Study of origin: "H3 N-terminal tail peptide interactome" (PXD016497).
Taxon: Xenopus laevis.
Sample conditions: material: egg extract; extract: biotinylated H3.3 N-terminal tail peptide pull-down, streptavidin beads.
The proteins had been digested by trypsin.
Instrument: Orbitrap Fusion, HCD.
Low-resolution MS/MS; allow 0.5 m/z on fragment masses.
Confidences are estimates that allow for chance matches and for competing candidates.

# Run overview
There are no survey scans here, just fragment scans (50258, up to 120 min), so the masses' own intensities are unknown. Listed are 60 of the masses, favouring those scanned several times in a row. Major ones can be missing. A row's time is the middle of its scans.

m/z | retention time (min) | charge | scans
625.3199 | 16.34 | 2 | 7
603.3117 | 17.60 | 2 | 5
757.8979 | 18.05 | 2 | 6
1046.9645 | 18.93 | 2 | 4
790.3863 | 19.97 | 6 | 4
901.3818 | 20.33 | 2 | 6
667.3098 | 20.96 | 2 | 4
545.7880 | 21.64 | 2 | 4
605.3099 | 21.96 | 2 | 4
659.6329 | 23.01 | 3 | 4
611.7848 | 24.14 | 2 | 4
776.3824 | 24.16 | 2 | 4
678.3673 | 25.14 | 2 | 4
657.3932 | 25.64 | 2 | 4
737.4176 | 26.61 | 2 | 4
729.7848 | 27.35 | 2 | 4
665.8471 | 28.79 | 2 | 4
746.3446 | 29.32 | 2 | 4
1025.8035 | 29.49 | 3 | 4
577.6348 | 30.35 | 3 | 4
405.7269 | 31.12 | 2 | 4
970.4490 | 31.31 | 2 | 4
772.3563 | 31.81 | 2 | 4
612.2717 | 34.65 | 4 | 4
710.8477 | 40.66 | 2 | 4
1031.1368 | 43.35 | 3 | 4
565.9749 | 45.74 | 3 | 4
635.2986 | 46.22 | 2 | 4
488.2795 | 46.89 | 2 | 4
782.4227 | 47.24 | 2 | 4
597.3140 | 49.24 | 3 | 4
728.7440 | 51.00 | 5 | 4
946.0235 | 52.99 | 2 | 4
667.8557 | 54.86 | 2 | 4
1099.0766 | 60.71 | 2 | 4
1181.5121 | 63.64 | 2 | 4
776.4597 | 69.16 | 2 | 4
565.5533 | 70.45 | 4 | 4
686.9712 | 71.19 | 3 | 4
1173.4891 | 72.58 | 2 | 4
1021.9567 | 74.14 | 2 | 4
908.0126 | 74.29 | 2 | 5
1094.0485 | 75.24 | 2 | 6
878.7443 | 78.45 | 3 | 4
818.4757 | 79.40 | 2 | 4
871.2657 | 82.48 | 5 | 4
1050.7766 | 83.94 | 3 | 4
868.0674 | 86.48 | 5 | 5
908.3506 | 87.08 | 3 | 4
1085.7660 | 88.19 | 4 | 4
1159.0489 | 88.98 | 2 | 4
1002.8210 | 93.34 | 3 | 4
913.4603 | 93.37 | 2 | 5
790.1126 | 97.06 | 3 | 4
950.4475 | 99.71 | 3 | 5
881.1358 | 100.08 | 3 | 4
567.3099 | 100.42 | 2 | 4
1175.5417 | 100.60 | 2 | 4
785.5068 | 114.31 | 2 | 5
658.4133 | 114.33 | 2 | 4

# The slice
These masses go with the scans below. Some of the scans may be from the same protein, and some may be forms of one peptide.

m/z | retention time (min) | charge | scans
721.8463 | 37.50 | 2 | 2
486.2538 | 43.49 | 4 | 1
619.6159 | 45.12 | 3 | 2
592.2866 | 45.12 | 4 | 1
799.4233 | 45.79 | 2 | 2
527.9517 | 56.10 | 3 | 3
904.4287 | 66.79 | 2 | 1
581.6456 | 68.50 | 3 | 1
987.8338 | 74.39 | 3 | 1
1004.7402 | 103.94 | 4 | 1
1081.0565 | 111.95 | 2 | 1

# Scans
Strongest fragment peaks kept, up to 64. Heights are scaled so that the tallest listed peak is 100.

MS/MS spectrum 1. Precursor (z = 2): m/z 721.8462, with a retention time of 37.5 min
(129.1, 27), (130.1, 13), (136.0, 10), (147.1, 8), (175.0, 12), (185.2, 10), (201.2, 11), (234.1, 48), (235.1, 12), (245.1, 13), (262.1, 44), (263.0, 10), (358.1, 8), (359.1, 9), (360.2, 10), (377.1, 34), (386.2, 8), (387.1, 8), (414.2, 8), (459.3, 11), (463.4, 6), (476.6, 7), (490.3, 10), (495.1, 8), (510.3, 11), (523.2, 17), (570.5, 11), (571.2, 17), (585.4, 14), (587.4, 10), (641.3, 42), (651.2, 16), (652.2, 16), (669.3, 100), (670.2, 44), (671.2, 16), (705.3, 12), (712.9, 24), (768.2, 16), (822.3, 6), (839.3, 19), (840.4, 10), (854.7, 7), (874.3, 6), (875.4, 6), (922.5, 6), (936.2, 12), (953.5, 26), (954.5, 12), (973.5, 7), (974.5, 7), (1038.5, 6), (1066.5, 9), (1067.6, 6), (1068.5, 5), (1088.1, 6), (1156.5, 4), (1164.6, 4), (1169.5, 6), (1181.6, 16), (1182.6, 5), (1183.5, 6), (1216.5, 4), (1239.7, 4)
Best candidate: NFDLNAVPCANHK
Match confidence: 0.99
Other candidates: none found
From: acetyl-CoA carboxylase (LOC108715603, A0A1L8HZX3)
What each peak is:
(129.1, 27) y1-H2O, (130.1, 13) ?, (136.0, 10) ?, (147.1, 8) y1, (175.0, 12) ?, (185.2, 10) ?, (201.2, 11) ?, (234.1, 48) a2, (235.1, 12) ?, (245.1, 13) b2-NH3, (262.1, 44) b2, (263.0, 10) ?, (358.1, 8) ?, (359.1, 9) b3-H2O, (360.2, 10) b3-NH3, (377.1, 34) b3, (386.2, 8) ?, (387.1, 8) ?, (414.2, 8) ?, (459.3, 11) ?, (463.4, 6) ?, (476.6, 7) ?, (490.3, 10) b4, (495.1, 8) ?, (510.3, 11) ?, (523.2, 17) ?, (570.5, 11) ?, (571.2, 17) ?, (585.4, 14) ?, (587.4, 10) b5-NH3, (641.3, 42) ?, (651.2, 16) y6-H2O, (652.2, 16) y6-NH3, (669.3, 100) y6, (670.2, 44) y6 isotope, (671.2, 16) ?, (705.3, 12) ?, (712.9, 24) precursor-H2O²⁺, (768.2, 16) y7, (822.3, 6) y8-NH3, (839.3, 19) y8, (840.4, 10) y8 isotope, (854.7, 7) ?, (874.3, 6) ?, (875.4, 6) ?, (922.5, 6) ?, (936.2, 12) ?, (953.5, 26) y9, (954.5, 12) y9 isotope, (973.5, 7) ?, (974.5, 7) b9, (1038.5, 6) ?, (1066.5, 9) y10, (1067.6, 6) y10 isotope, (1068.5, 5) ?, (1088.1, 6) ?, (1156.5, 4) ?, (1164.6, 4) y11-NH3, (1169.5, 6) ?, (1181.6, 16) y11, (1182.6, 5) y11 isotope, (1183.5, 6) ?, (1216.5, 4) ?, (1239.7, 4) ?

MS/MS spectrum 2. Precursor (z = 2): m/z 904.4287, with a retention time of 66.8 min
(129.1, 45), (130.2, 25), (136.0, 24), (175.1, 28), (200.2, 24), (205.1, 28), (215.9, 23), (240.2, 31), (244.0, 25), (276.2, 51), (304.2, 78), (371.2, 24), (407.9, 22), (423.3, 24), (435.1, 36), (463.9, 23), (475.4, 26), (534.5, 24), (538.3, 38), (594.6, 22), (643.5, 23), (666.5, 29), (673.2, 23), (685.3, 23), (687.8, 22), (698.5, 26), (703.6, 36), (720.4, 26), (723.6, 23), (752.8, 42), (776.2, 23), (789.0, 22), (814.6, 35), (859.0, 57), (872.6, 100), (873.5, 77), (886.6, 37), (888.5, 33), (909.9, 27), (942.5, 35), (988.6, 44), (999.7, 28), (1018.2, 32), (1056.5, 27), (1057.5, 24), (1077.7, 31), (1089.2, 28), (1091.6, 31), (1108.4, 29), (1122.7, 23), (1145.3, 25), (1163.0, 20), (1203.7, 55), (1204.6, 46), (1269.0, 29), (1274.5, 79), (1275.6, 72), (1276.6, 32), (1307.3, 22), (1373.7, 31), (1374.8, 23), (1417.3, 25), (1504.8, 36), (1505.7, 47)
Best candidate: M(ox)GVMVAFNKFEDFTR
Match confidence: 0.99
Other candidates: none found
From: acetyl-CoA carboxylase (LOC108715603, A0A1L8HZX3)
What each peak is:
(129.1, 45) ?, (130.2, 25) ?, (136.0, 24) ?, (175.1, 28) y1, (200.2, 24) ?, (205.1, 28) b2, (215.9, 23) ?, (240.2, 31) ?, (244.0, 25) ?, (276.2, 51) y2, (304.2, 78) b3, (371.2, 24) ?, (407.9, 22) ?, (423.3, 24) y3, (435.1, 36) b4, (463.9, 23) ?, (475.4, 26) ?, (534.5, 24) ?, (538.3, 38) y4, (594.6, 22) ?, (643.5, 23) ?, (666.5, 29) ?, (673.2, 23) ?, (685.3, 23) ?, (687.8, 22) ?, (698.5, 26) ?, (703.6, 36) ?, (720.4, 26) ?, (723.6, 23) ?, (752.8, 42) ?, (776.2, 23) ?, (789.0, 22) ?, (814.6, 35) y6, (859.0, 57) ?, (872.6, 100) ?, (873.5, 77) ?, (886.6, 37) ?, (888.5, 33) ?, (909.9, 27) ?, (942.5, 35) y7, (988.6, 44) ?, (999.7, 28) ?, (1018.2, 32) ?, (1056.5, 27) y8, (1057.5, 24) ?, (1077.7, 31) ?, (1089.2, 28) ?, (1091.6, 31) ?, (1108.4, 29) ?, (1122.7, 23) ?, (1145.3, 25) ?, (1163.0, 20) ?, (1203.7, 55) y9, (1204.6, 46) y9 isotope, (1269.0, 29) ?, (1274.5, 79) y10, (1275.6, 72) y10 isotope, (1276.6, 32) ?, (1307.3, 22) ?, (1373.7, 31) y11, (1374.8, 23) y11 isotope, (1417.3, 25) ?, (1504.8, 36) y12, (1505.7, 47) ?

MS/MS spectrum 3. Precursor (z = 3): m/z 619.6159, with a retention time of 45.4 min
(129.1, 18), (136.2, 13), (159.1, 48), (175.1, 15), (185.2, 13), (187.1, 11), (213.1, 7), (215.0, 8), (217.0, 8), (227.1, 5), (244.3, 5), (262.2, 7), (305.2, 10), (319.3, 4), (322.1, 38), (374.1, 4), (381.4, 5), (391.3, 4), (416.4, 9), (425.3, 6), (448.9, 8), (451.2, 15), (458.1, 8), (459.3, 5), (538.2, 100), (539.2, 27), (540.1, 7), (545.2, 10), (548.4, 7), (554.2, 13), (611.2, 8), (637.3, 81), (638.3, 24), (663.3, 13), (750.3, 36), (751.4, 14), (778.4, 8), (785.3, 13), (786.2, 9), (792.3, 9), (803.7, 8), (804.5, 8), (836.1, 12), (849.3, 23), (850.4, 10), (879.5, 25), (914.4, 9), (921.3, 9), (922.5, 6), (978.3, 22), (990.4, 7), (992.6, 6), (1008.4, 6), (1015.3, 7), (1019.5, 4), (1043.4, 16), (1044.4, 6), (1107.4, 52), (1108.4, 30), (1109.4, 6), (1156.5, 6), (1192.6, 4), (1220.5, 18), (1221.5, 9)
Best candidate: SVDRM(ox)EDEELVSEFR
Match confidence: 0.99
Other candidates: none found
From: acetyl-CoA carboxylase (LOC108715603, A0A1L8HZX3)
What each peak is:
(129.1, 18) ?, (136.2, 13) ?, (159.1, 48) a2, (175.1, 15) y1, (185.2, 13) ?, (187.1, 11) b2, (213.1, 7) ?, (215.0, 8) ?, (217.0, 8) ?, (227.1, 5) ?, (244.3, 5) ?, (262.2, 7) ?, (305.2, 10) y2-NH3, (319.3, 4) y5²⁺, (322.1, 38) y2, (374.1, 4) ?, (381.4, 5) ?, (391.3, 4) ?, (416.4, 9) ?, (425.3, 6) b7²⁺, (448.9, 8) ?, (451.2, 15) y3, (458.1, 8) b4, (459.3, 5) ?, (538.2, 100) y4, (539.2, 27) y4 isotope, (540.1, 7) ?, (545.2, 10) b9-H2O²⁺, (548.4, 7) ?, (554.2, 13) b9²⁺, (611.2, 8) b10²⁺, (637.3, 81) y5, (638.3, 24) y5 isotope, (663.3, 13) ?, (750.3, 36) y6, (751.4, 14) y6 isotope, (778.4, 8) y12²⁺, (785.3, 13) ?, (786.2, 9) ?, (792.3, 9) ?, (803.7, 8) ?, (804.5, 8) ?, (836.1, 12) y13²⁺, (849.3, 23) b7, (850.4, 10) b7 isotope, (879.5, 25) y7, (914.4, 9) ?, (921.3, 9) ?, (922.5, 6) ?, (978.3, 22) b8, (990.4, 7) y8-H2O, (992.6, 6) ?, (1008.4, 6) y8, (1015.3, 7) ?, (1019.5, 4) ?, (1043.4, 16) ?, (1044.4, 6) ?, (1107.4, 52) b9, (1108.4, 30) b9 isotope, (1109.4, 6) ?, (1156.5, 6) ?, (1192.6, 4) ?, (1220.5, 18) b10, (1221.5, 9) b10 isotope

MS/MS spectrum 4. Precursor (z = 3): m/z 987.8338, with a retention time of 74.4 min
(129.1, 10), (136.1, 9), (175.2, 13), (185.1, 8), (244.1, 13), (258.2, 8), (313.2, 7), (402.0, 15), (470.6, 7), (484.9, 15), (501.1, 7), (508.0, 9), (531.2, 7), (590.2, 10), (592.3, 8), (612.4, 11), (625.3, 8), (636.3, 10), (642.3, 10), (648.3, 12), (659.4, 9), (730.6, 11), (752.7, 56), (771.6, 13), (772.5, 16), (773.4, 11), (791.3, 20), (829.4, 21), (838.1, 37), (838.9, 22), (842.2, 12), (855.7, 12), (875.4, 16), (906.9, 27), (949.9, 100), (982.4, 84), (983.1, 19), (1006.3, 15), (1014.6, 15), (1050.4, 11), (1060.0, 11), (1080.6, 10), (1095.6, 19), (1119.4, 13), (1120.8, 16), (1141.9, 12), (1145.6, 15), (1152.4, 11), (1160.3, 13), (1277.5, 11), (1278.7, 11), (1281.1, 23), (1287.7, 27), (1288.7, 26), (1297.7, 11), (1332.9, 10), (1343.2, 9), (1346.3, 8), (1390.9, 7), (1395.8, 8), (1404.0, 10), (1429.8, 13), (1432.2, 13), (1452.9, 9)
Best candidate: DEFAEDRIYRHLEPALAYQLELNR
Match confidence: 0.98
Other candidates: none found
From: acetyl-CoA carboxylase (LOC108715603, A0A1L8HZX3)
What each peak is:
(129.1, 10) ?, (136.1, 9) immonium Y, (175.2, 13) y1, (185.1, 8) ?, (244.1, 13) ?, (258.2, 8) ?, (313.2, 7) ?, (402.0, 15) ?, (470.6, 7) ?, (484.9, 15) ?, (501.1, 7) ?, (508.0, 9) ?, (531.2, 7) y4, (590.2, 10) ?, (592.3, 8) b5, (612.4, 11) ?, (625.3, 8) ?, (636.3, 10) ?, (642.3, 10) ?, (648.3, 12) b10²⁺, (659.4, 9) ?, (730.6, 11) ?, (752.7, 56) y18³⁺, (771.6, 13) ?, (772.5, 16) y6, (773.4, 11) ?, (791.3, 20) ?, (829.4, 21) ?, (838.1, 37) b13²⁺, (838.9, 22) ?, (842.2, 12) ?, (855.7, 12) ?, (875.4, 16) ?, (906.9, 27) ?, (949.9, 100) y23³⁺, (982.4, 84) ?, (983.1, 19) ?, (1006.3, 15) ?, (1014.6, 15) ?, (1050.4, 11) y17²⁺, (1060.0, 11) ?, (1080.6, 10) ?, (1095.6, 19) b18²⁺, (1119.4, 13) ?, (1120.8, 16) ?, (1141.9, 12) ?, (1145.6, 15) ?, (1152.4, 11) ?, (1160.3, 13) ?, (1277.5, 11) ?, (1278.7, 11) ?, (1281.1, 23) b21²⁺, (1287.7, 27) y11, (1288.7, 26) y11 isotope, (1297.7, 11) ?, (1332.9, 10) ?, (1343.2, 9) ?, (1346.3, 8) ?, (1390.9, 7) ?, (1395.8, 8) ?, (1404.0, 10) ?, (1429.8, 13) ?, (1432.2, 13) ?, (1452.9, 9) ?

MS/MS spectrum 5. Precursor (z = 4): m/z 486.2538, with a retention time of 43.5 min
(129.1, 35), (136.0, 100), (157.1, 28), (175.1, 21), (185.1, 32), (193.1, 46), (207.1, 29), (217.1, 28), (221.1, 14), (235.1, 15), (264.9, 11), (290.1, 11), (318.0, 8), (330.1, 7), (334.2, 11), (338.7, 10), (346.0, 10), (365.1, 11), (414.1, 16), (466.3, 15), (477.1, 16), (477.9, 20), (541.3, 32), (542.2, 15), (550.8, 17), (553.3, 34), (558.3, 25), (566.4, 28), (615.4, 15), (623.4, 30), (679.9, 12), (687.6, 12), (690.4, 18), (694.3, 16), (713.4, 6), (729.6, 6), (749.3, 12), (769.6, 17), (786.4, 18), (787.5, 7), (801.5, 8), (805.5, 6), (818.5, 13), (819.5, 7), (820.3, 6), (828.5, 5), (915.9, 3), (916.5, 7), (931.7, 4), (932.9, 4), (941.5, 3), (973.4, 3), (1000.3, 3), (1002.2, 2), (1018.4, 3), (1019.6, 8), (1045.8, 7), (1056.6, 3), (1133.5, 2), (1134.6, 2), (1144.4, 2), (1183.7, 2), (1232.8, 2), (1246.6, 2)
Best candidate: GYIAYELNSLQHHQLR
Match confidence: 0.99
Other candidates: none found
From: acetyl-CoA carboxylase (LOC108715603, A0A1L8HZX3)
What each peak is:
(129.1, 35) ?, (136.0, 100) immonium Y, (157.1, 28) y1-H2O, (175.1, 21) y1, (185.1, 32) ?, (193.1, 46) a2, (207.1, 29) ?, (217.1, 28) ?, (221.1, 14) b2, (235.1, 15) ?, (264.9, 11) ?, (290.1, 11) ?, (318.0, 8) ?, (330.1, 7) ?, (334.2, 11) b3, (338.7, 10) ?, (346.0, 10) y5²⁺, (365.1, 11) ?, (414.1, 16) ?, (466.3, 15) y7²⁺, (477.1, 16) ?, (477.9, 20) ?, (541.3, 32) ?, (542.2, 15) ?, (550.8, 17) ?, (553.3, 34) y4, (558.3, 25) ?, (566.4, 28) ?, (615.4, 15) ?, (623.4, 30) y10²⁺, (679.9, 12) ?, (687.6, 12) ?, (690.4, 18) y5, (694.3, 16) ?, (713.4, 6) ?, (729.6, 6) ?, (749.3, 12) ?, (769.6, 17) y12²⁺, (786.4, 18) ?, (787.5, 7) ?, (801.5, 8) y6-NH3, (805.5, 6) ?, (818.5, 13) y6, (819.5, 7) y6 isotope, (820.3, 6) ?, (828.5, 5) ?, (915.9, 3) ?, (916.5, 7) ?, (931.7, 4) y7, (932.9, 4) ?, (941.5, 3) ?, (973.4, 3) ?, (1000.3, 3) ?, (1002.2, 2) ?, (1018.4, 3) y8, (1019.6, 8) ?, (1045.8, 7) ?, (1056.6, 3) ?, (1133.5, 2) ?, (1134.6, 2) ?, (1144.4, 2) ?, (1183.7, 2) ?, (1232.8, 2) ?, (1246.6, 2) ?

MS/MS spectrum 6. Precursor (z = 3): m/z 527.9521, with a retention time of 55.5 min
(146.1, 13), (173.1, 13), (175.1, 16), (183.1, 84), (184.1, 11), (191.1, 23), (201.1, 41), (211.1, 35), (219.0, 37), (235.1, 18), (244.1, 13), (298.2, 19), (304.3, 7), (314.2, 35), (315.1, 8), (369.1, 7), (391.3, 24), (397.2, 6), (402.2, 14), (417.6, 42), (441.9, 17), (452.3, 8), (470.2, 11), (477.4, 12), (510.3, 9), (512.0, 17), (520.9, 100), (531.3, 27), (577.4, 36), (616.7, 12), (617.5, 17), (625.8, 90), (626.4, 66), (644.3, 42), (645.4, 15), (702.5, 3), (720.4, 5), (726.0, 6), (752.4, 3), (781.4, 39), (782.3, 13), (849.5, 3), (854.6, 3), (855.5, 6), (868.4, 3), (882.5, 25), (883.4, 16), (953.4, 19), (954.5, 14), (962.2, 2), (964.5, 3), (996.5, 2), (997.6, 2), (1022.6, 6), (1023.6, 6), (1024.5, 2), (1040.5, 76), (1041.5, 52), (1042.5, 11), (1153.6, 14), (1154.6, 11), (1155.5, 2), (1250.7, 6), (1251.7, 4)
Best candidate: MSLPISATHLEINR
Match confidence: 0.99
Other candidates: none found
From: acetyl-CoA carboxylase (LOC108715603, A0A1L8HZX3)
What each peak is:
(146.1, 13) ?, (173.1, 13) ?, (175.1, 16) y1, (183.1, 84) ?, (184.1, 11) ?, (191.1, 23) a2, (201.1, 41) ?, (211.1, 35) ?, (219.0, 37) b2, (235.1, 18) ?, (244.1, 13) ?, (298.2, 19) ?, (304.3, 7) a3, (314.2, 35) b3-H2O, (315.1, 8) ?, (369.1, 7) ?, (391.3, 24) y6²⁺, (397.2, 6) ?, (402.2, 14) y3, (417.6, 42) y11³⁺, (441.9, 17) y7²⁺, (452.3, 8) ?, (470.2, 11) b9²⁺, (477.4, 12) y8²⁺, (510.3, 9) ?, (512.0, 17) ?, (520.9, 100) y9²⁺, (531.3, 27) y4, (577.4, 36) y10²⁺, (616.7, 12) ?, (617.5, 17) ?, (625.8, 90) y11²⁺, (626.4, 66) ?, (644.3, 42) y5, (645.4, 15) y5 isotope, (702.5, 3) ?, (720.4, 5) ?, (726.0, 6) y13²⁺, (752.4, 3) ?, (781.4, 39) y6, (782.3, 13) y6 isotope, (849.5, 3) ?, (854.6, 3) ?, (855.5, 6) ?, (868.4, 3) ?, (882.5, 25) y7, (883.4, 16) y7 isotope, (953.4, 19) y8, (954.5, 14) y8 isotope, (962.2, 2) ?, (964.5, 3) ?, (996.5, 2) ?, (997.6, 2) ?, (1022.6, 6) ?, (1023.6, 6) ?, (1024.5, 2) ?, (1040.5, 76) y9, (1041.5, 52) y9 isotope, (1042.5, 11) ?, (1153.6, 14) y10, (1154.6, 11) y10 isotope, (1155.5, 2) ?, (1250.7, 6) y11, (1251.7, 4) y11 isotope

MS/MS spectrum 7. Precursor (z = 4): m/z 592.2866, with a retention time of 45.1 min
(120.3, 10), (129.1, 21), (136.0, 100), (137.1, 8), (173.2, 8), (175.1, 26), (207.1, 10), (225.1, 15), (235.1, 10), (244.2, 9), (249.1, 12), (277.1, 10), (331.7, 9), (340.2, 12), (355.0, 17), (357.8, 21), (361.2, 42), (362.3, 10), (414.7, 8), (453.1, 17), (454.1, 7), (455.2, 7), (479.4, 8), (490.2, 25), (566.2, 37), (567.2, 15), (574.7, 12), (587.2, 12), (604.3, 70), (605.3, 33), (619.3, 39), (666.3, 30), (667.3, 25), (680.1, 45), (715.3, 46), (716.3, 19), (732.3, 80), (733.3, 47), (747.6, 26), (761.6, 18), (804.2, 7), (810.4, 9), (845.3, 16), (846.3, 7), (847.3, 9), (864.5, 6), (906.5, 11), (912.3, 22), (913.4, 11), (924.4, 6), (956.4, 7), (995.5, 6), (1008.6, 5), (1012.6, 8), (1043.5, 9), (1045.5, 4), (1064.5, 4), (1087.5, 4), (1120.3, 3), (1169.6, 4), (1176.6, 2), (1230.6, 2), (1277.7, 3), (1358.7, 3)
Best candidate: HSDLITKEASFEYLQNEGER
Match confidence: 0.99
Other candidates: none found
From: acetyl-CoA carboxylase (LOC108715603, A0A1L8HZX3)
What each peak is:
(120.3, 10) immonium F, (129.1, 21) ?, (136.0, 100) immonium Y, (137.1, 8) ?, (173.2, 8) ?, (175.1, 26) y1, (207.1, 10) b2-H2O, (225.1, 15) b2, (235.1, 10) ?, (244.2, 9) ?, (249.1, 12) ?, (277.1, 10) ?, (331.7, 9) ?, (340.2, 12) b3, (355.0, 17) ?, (357.8, 21) ?, (361.2, 42) y3, (362.3, 10) y3 isotope, (414.7, 8) ?, (453.1, 17) b4, (454.1, 7) b4 isotope, (455.2, 7) ?, (479.4, 8) ?, (490.2, 25) y4, (566.2, 37) b5, (567.2, 15) b5 isotope, (574.7, 12) ?, (587.2, 12) y5-NH3, (604.3, 70) y5, (605.3, 33) y5 isotope, (619.3, 39) ?, (666.3, 30) ?, (667.3, 25) ?, (680.1, 45) b12²⁺, (715.3, 46) ?, (716.3, 19) ?, (732.3, 80) y6, (733.3, 47) y6 isotope, (747.6, 26) ?, (761.6, 18) b13²⁺, (804.2, 7) ?, (810.4, 9) ?, (845.3, 16) y7, (846.3, 7) y7 isotope, (847.3, 9) ?, (864.5, 6) ?, (906.5, 11) b8-H2O, (912.3, 22) ?, (913.4, 11) ?, (924.4, 6) b8, (956.4, 7) ?, (995.5, 6) b9, (1008.6, 5) y8, (1012.6, 8) ?, (1043.5, 9) ?, (1045.5, 4) ?, (1064.5, 4) b10-H2O, (1087.5, 4) b19-H2O²⁺, (1120.3, 3) ?, (1169.6, 4) ?, (1176.6, 2) ?, (1230.6, 2) ?, (1277.7, 3) ?, (1358.7, 3) b12

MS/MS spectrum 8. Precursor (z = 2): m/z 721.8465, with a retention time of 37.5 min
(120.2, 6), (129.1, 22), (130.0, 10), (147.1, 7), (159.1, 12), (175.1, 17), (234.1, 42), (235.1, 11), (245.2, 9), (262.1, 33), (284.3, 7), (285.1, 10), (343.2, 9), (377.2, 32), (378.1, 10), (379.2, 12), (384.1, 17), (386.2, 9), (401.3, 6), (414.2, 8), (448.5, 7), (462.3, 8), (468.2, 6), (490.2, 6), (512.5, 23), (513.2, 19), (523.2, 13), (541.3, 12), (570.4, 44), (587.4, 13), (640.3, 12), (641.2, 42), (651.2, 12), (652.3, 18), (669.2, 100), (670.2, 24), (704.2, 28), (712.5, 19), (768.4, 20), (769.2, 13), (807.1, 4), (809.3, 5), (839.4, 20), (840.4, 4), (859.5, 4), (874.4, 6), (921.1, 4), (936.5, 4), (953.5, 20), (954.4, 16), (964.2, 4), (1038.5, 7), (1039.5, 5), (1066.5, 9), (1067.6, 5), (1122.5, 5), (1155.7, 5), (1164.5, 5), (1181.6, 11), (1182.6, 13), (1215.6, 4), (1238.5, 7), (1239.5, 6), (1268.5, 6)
Same precursor as scan 1 and at about the same time. Recurring here: scan 1's b4, y1, y6, y7, y8, y9, y10 and y11.
Best candidate: NFDLNAVPCANHK
Match confidence: 0.99
Other candidates: none found
From: acetyl-CoA carboxylase (LOC108715603, A0A1L8HZX3)
What each peak is:
(120.2, 6) immonium F, (129.1, 22) y1-H2O, (130.0, 10) ?, (147.1, 7) y1, (159.1, 12) ?, (175.1, 17) ?, (234.1, 42) a2, (235.1, 11) ?, (245.2, 9) b2-NH3, (262.1, 33) b2, (284.3, 7) y2, (285.1, 10) ?, (343.2, 9) ?, (377.2, 32) b3, (378.1, 10) b3 isotope, (379.2, 12) ?, (384.1, 17) ?, (386.2, 9) ?, (401.3, 6) ?, (414.2, 8) ?, (448.5, 7) ?, (462.3, 8) a4, (468.2, 6) ?, (490.2, 6) b4, (512.5, 23) ?, (513.2, 19) ?, (523.2, 13) ?, (541.3, 12) ?, (570.4, 44) ?, (587.4, 13) ?, (640.3, 12) ?, (641.2, 42) ?, (651.2, 12) y6-H2O, (652.3, 18) y6-NH3, (669.2, 100) y6, (670.2, 24) y6 isotope, (704.2, 28) ?, (712.5, 19) ?, (768.4, 20) y7, (769.2, 13) y7 isotope, (807.1, 4) ?, (809.3, 5) ?, (839.4, 20) y8, (840.4, 4) y8 isotope, (859.5, 4) ?, (874.4, 6) ?, (921.1, 4) ?, (936.5, 4) y9-NH3, (953.5, 20) y9, (954.4, 16) ?, (964.2, 4) ?, (1038.5, 7) ?, (1039.5, 5) ?, (1066.5, 9) y10, (1067.6, 5) y10 isotope, (1122.5, 5) ?, (1155.7, 5) ?, (1164.5, 5) y11-NH3, (1181.6, 11) y11, (1182.6, 13) ?, (1215.6, 4) ?, (1238.5, 7) ?, (1239.5, 6) ?, (1268.5, 6) a12

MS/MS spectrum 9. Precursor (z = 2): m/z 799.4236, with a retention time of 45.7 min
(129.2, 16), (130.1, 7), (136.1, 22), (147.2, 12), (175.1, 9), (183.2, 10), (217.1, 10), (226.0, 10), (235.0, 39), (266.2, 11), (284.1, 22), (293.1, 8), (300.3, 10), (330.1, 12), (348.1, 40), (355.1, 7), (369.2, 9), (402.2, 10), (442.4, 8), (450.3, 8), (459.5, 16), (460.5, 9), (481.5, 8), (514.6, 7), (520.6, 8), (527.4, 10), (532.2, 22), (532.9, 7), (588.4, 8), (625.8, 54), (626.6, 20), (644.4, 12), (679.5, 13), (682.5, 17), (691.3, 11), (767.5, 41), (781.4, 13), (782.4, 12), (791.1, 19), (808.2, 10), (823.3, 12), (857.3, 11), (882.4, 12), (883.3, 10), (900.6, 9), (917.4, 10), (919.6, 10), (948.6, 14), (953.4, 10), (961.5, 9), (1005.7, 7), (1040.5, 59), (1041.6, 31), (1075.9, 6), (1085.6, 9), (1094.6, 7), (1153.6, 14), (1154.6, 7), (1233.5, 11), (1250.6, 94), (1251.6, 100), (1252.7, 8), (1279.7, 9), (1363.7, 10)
Compared with scan 6, this peptide measures about 16.00 Da heavier. Recurring here: that scan's y5, y6, y7, y8, y9, y10, y11 and y11²⁺. Moved by the same mass: that scan's b2 to 235.0.
Best candidate: M(ox)SLPISATHLEINR
Match confidence: 0.99
Other candidates: none found
From: acetyl-CoA carboxylase (LOC108715603, A0A1L8HZX3)
What each peak is:
(129.2, 16) ?, (130.1, 7) ?, (136.1, 22) ?, (147.2, 12) ?, (175.1, 9) y1, (183.2, 10) ?, (217.1, 10) b2-H2O, (226.0, 10) ?, (235.0, 39) b2, (266.2, 11) ?, (284.1, 22) ?, (293.1, 8) ?, (300.3, 10) ?, (330.1, 12) b3-H2O, (348.1, 40) b3, (355.1, 7) ?, (369.2, 9) ?, (402.2, 10) y3, (442.4, 8) ?, (450.3, 8) ?, (459.5, 16) ?, (460.5, 9) ?, (481.5, 8) ?, (514.6, 7) ?, (520.6, 8) ?, (527.4, 10) ?, (532.2, 22) ?, (532.9, 7) ?, (588.4, 8) ?, (625.8, 54) y11²⁺, (626.6, 20) ?, (644.4, 12) y5, (679.5, 13) ?, (682.5, 17) y12²⁺, (691.3, 11) ?, (767.5, 41) ?, (781.4, 13) y6, (782.4, 12) ?, (791.1, 19) ?, (808.2, 10) ?, (823.3, 12) ?, (857.3, 11) ?, (882.4, 12) y7, (883.3, 10) ?, (900.6, 9) ?, (917.4, 10) ?, (919.6, 10) ?, (948.6, 14) ?, (953.4, 10) y8, (961.5, 9) ?, (1005.7, 7) ?, (1040.5, 59) y9, (1041.6, 31) y9 isotope, (1075.9, 6) ?, (1085.6, 9) ?, (1094.6, 7) ?, (1153.6, 14) y10, (1154.6, 7) y10 isotope, (1233.5, 11) ?, (1250.6, 94) y11, (1251.6, 100) ?, (1252.7, 8) ?, (1279.7, 9) ?, (1363.7, 10) y12

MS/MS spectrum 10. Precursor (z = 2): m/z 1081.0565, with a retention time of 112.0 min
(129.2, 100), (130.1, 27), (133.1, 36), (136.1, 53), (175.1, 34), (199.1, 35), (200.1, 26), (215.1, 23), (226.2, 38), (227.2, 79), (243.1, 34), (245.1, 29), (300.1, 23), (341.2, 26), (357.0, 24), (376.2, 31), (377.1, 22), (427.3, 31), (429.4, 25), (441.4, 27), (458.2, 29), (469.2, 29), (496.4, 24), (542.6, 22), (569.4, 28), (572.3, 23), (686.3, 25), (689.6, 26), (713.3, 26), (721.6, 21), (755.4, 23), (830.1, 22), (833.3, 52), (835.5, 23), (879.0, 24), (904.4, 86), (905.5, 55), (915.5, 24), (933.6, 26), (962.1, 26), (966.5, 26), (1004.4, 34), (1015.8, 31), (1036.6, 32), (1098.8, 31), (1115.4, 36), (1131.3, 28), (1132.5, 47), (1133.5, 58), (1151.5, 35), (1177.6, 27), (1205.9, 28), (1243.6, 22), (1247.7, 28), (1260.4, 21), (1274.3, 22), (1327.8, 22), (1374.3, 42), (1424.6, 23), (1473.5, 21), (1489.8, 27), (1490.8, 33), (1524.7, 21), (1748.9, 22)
Best candidate: LLLEAMDELEVAFNNPSVR via the M+1 peak
Match confidence: 0.99
Other candidates: none found
From: acetyl-CoA carboxylase (LOC108715603, A0A1L8HZX3)
What each peak is:
(129.2, 100) ?, (130.1, 27) ?, (133.1, 36) ?, (136.1, 53) ?, (175.1, 34) y1, (199.1, 35) a2, (200.1, 26) ?, (215.1, 23) ?, (226.2, 38) ?, (227.2, 79) b2, (243.1, 34) ?, (245.1, 29) ?, (300.1, 23) ?, (341.2, 26) ?, (357.0, 24) ?, (376.2, 31) ?, (377.1, 22) ?, (427.3, 31) ?, (429.4, 25) ?, (441.4, 27) ?, (458.2, 29) y4, (469.2, 29) b4, (496.4, 24) ?, (542.6, 22) ?, (569.4, 28) ?, (572.3, 23) y5, (686.3, 25) y6, (689.6, 26) ?, (713.3, 26) ?, (721.6, 21) ?, (755.4, 23) ?, (830.1, 22) ?, (833.3, 52) y7, (835.5, 23) ?, (879.0, 24) ?, (904.4, 86) y8, (905.5, 55) y8 isotope, (915.5, 24) b8, (933.6, 26) ?, (962.1, 26) ?, (966.5, 26) ?, (1004.4, 34) ?, (1015.8, 31) ?, (1036.6, 32) ?, (1098.8, 31) ?, (1115.4, 36) ?, (1131.3, 28) ?, (1132.5, 47) y10, (1133.5, 58) ?, (1151.5, 35) ?, (1177.6, 27) ?, (1205.9, 28) ?, (1243.6, 22) ?, (1247.7, 28) ?, (1260.4, 21) ?, (1274.3, 22) ?, (1327.8, 22) ?, (1374.3, 42) ?, (1424.6, 23) ?, (1473.5, 21) ?, (1489.8, 27) y13, (1490.8, 33) ?, (1524.7, 21) ?, (1748.9, 22) ?

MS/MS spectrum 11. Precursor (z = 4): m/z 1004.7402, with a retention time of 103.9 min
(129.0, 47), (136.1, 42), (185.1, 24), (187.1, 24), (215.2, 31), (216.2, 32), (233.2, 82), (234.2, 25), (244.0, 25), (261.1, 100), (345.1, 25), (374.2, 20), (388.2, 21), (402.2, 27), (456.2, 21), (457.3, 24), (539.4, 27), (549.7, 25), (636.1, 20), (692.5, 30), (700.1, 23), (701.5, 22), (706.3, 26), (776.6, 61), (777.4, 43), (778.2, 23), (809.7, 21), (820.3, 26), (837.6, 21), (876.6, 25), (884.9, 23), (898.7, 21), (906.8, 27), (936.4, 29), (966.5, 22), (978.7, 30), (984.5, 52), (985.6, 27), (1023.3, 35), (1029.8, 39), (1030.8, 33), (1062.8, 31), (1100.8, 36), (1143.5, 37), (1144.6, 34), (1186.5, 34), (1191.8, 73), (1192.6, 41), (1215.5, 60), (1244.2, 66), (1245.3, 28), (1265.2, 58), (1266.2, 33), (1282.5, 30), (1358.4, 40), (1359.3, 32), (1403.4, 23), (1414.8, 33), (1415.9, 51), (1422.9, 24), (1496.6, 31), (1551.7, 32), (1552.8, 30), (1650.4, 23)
Best candidate: LFLTNESGYYLDISLYKEVTDPATGQIMFHSYGDK
Match confidence: 0.90
Other candidates: none found
From: acetyl-CoA carboxylase (LOC108715603, A0A1L8HZX3)
What each peak is:
(129.0, 47) y1-H2O, (136.1, 42) immonium Y, (185.1, 24) ?, (187.1, 24) ?, (215.2, 31) ?, (216.2, 32) ?, (233.2, 82) a2, (234.2, 25) ?, (244.0, 25) ?, (261.1, 100) b2, (345.1, 25) ?, (374.2, 20) b3, (388.2, 21) ?, (402.2, 27) ?, (456.2, 21) ?, (457.3, 24) b4-H2O, (539.4, 27) ?, (549.7, 25) y9²⁺, (636.1, 20) ?, (692.5, 30) y12²⁺, (700.1, 23) ?, (701.5, 22) ?, (706.3, 26) y6, (776.6, 61) y14²⁺, (777.4, 43) ?, (778.2, 23) ?, (809.7, 21) ?, (820.3, 26) ?, (837.6, 21) ?, (876.6, 25) ?, (884.9, 23) ?, (898.7, 21) ?, (906.8, 27) ?, (936.4, 29) ?, (966.5, 22) y8-H2O, (978.7, 30) ?, (984.5, 52) y8, (985.6, 27) y8 isotope, (1023.3, 35) ?, (1029.8, 39) ?, (1030.8, 33) ?, (1062.8, 31) y19²⁺, (1100.8, 36) ?, (1143.5, 37) ?, (1144.6, 34) ?, (1186.5, 34) ?, (1191.8, 73) ?, (1192.6, 41) ?, (1215.5, 60) ?, (1244.2, 66) y22²⁺, (1245.3, 28) ?, (1265.2, 58) ?, (1266.2, 33) ?, (1282.5, 30) y11, (1358.4, 40) y24²⁺, (1359.3, 32) ?, (1403.4, 23) ?, (1414.8, 33) y25²⁺, (1415.9, 51) ?, (1422.9, 24) ?, (1496.6, 31) y26²⁺, (1551.7, 32) y14, (1552.8, 30) y14 isotope, (1650.4, 23) ?

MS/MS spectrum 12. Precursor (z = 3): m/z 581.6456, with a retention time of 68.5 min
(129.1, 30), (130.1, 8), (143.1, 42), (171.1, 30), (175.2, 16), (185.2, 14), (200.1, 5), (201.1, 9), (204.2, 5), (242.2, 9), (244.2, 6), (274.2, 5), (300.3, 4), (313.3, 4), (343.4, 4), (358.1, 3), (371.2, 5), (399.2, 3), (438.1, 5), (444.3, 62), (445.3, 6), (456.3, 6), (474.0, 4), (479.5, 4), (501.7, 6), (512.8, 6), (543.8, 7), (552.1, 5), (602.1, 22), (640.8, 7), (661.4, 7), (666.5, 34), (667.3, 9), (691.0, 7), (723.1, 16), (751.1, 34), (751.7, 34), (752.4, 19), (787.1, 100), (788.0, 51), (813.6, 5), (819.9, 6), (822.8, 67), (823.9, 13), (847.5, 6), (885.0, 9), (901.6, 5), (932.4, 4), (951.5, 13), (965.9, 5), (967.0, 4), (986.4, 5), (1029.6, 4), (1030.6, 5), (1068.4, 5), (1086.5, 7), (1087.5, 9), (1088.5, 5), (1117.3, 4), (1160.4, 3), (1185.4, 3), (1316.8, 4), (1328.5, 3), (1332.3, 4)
Best candidate: VAAGIEVTDYRFFVR
Match confidence: 0.99
Other candidates: none found
From: acetyl-CoA carboxylase (LOC108715603, A0A1L8HZX3)
What each peak is:
(129.1, 30) ?, (130.1, 8) ?, (143.1, 42) a2, (171.1, 30) b2, (175.2, 16) y1, (185.2, 14) ?, (200.1, 5) ?, (201.1, 9) ?, (204.2, 5) ?, (242.2, 9) b3, (244.2, 6) ?, (274.2, 5) y2, (300.3, 4) ?, (313.3, 4) ?, (343.4, 4) ?, (358.1, 3) ?, (371.2, 5) b8²⁺, (399.2, 3) ?, (438.1, 5) ?, (444.3, 62) y6²⁺, (445.3, 6) ?, (456.3, 6) ?, (474.0, 4) ?, (479.5, 4) ?, (501.7, 6) ?, (512.8, 6) ?, (543.8, 7) ?, (552.1, 5) ?, (602.1, 22) y9²⁺, (640.8, 7) ?, (661.4, 7) ?, (666.5, 34) y10²⁺, (667.3, 9) ?, (691.0, 7) ?, (723.1, 16) y11²⁺, (751.1, 34) y12²⁺, (751.7, 34) ?, (752.4, 19) ?, (787.1, 100) y13²⁺, (788.0, 51) ?, (813.6, 5) ?, (819.9, 6) ?, (822.8, 67) y14²⁺, (823.9, 13) ?, (847.5, 6) ?, (885.0, 9) ?, (901.6, 5) ?, (932.4, 4) ?, (951.5, 13) ?, (965.9, 5) ?, (967.0, 4) ?, (986.4, 5) ?, (1029.6, 4) ?, (1030.6, 5) ?, (1068.4, 5) ?, (1086.5, 7) ?, (1087.5, 9) ?, (1088.5, 5) ?, (1117.3, 4) ?, (1160.4, 3) ?, (1185.4, 3) ?, (1316.8, 4) ?, (1328.5, 3) ?, (1332.3, 4) ?

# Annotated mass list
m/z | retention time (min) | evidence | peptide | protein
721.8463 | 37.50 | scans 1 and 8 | NFDLNAVPCANHK | acetyl-CoA carboxylase (A0A1L8HZX3)
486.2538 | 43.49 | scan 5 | GYIAYELNSLQHHQLR | acetyl-CoA carboxylase (A0A1L8HZX3)
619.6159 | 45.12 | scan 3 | SVDRM(ox)EDEELVSEFR | acetyl-CoA carboxylase (A0A1L8HZX3)
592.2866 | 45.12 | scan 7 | HSDLITKEASFEYLQNEGER | acetyl-CoA carboxylase (A0A1L8HZX3)
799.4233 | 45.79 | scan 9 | M(ox)SLPISATHLEINR | acetyl-CoA carboxylase (A0A1L8HZX3)
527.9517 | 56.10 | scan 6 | MSLPISATHLEINR | acetyl-CoA carboxylase (A0A1L8HZX3)
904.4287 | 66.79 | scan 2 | M(ox)GVMVAFNKFEDFTR | acetyl-CoA carboxylase (A0A1L8HZX3)
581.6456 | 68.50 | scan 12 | VAAGIEVTDYRFFVR | acetyl-CoA carboxylase (A0A1L8HZX3)
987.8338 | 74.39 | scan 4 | DEFAEDRIYRHLEPALAYQLELNR | acetyl-CoA carboxylase (A0A1L8HZX3)
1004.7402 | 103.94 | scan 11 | LFLTNESGYYLDISLYKEVTDPATGQIMFHSYGDK | acetyl-CoA carboxylase (A0A1L8HZX3)
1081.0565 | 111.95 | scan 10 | LLLEAMDELEVAFNNPSVR via the M+1 peak | acetyl-CoA carboxylase (A0A1L8HZX3)

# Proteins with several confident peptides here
- Scans 1, 2, 3, 4, 5, 6, 7, 8, 9, 10, 11 and 12: 10 peptides of acetyl-CoA carboxylase (LOC108715603, A0A1L8HZX3). These scans cover residues 1260-1275, 1303-1316, 1334-1348, 1397-1411, 1449-1472, 1475-1487, 1497-1511, 1516-1554 and 1617-1651 of its 2426 residues.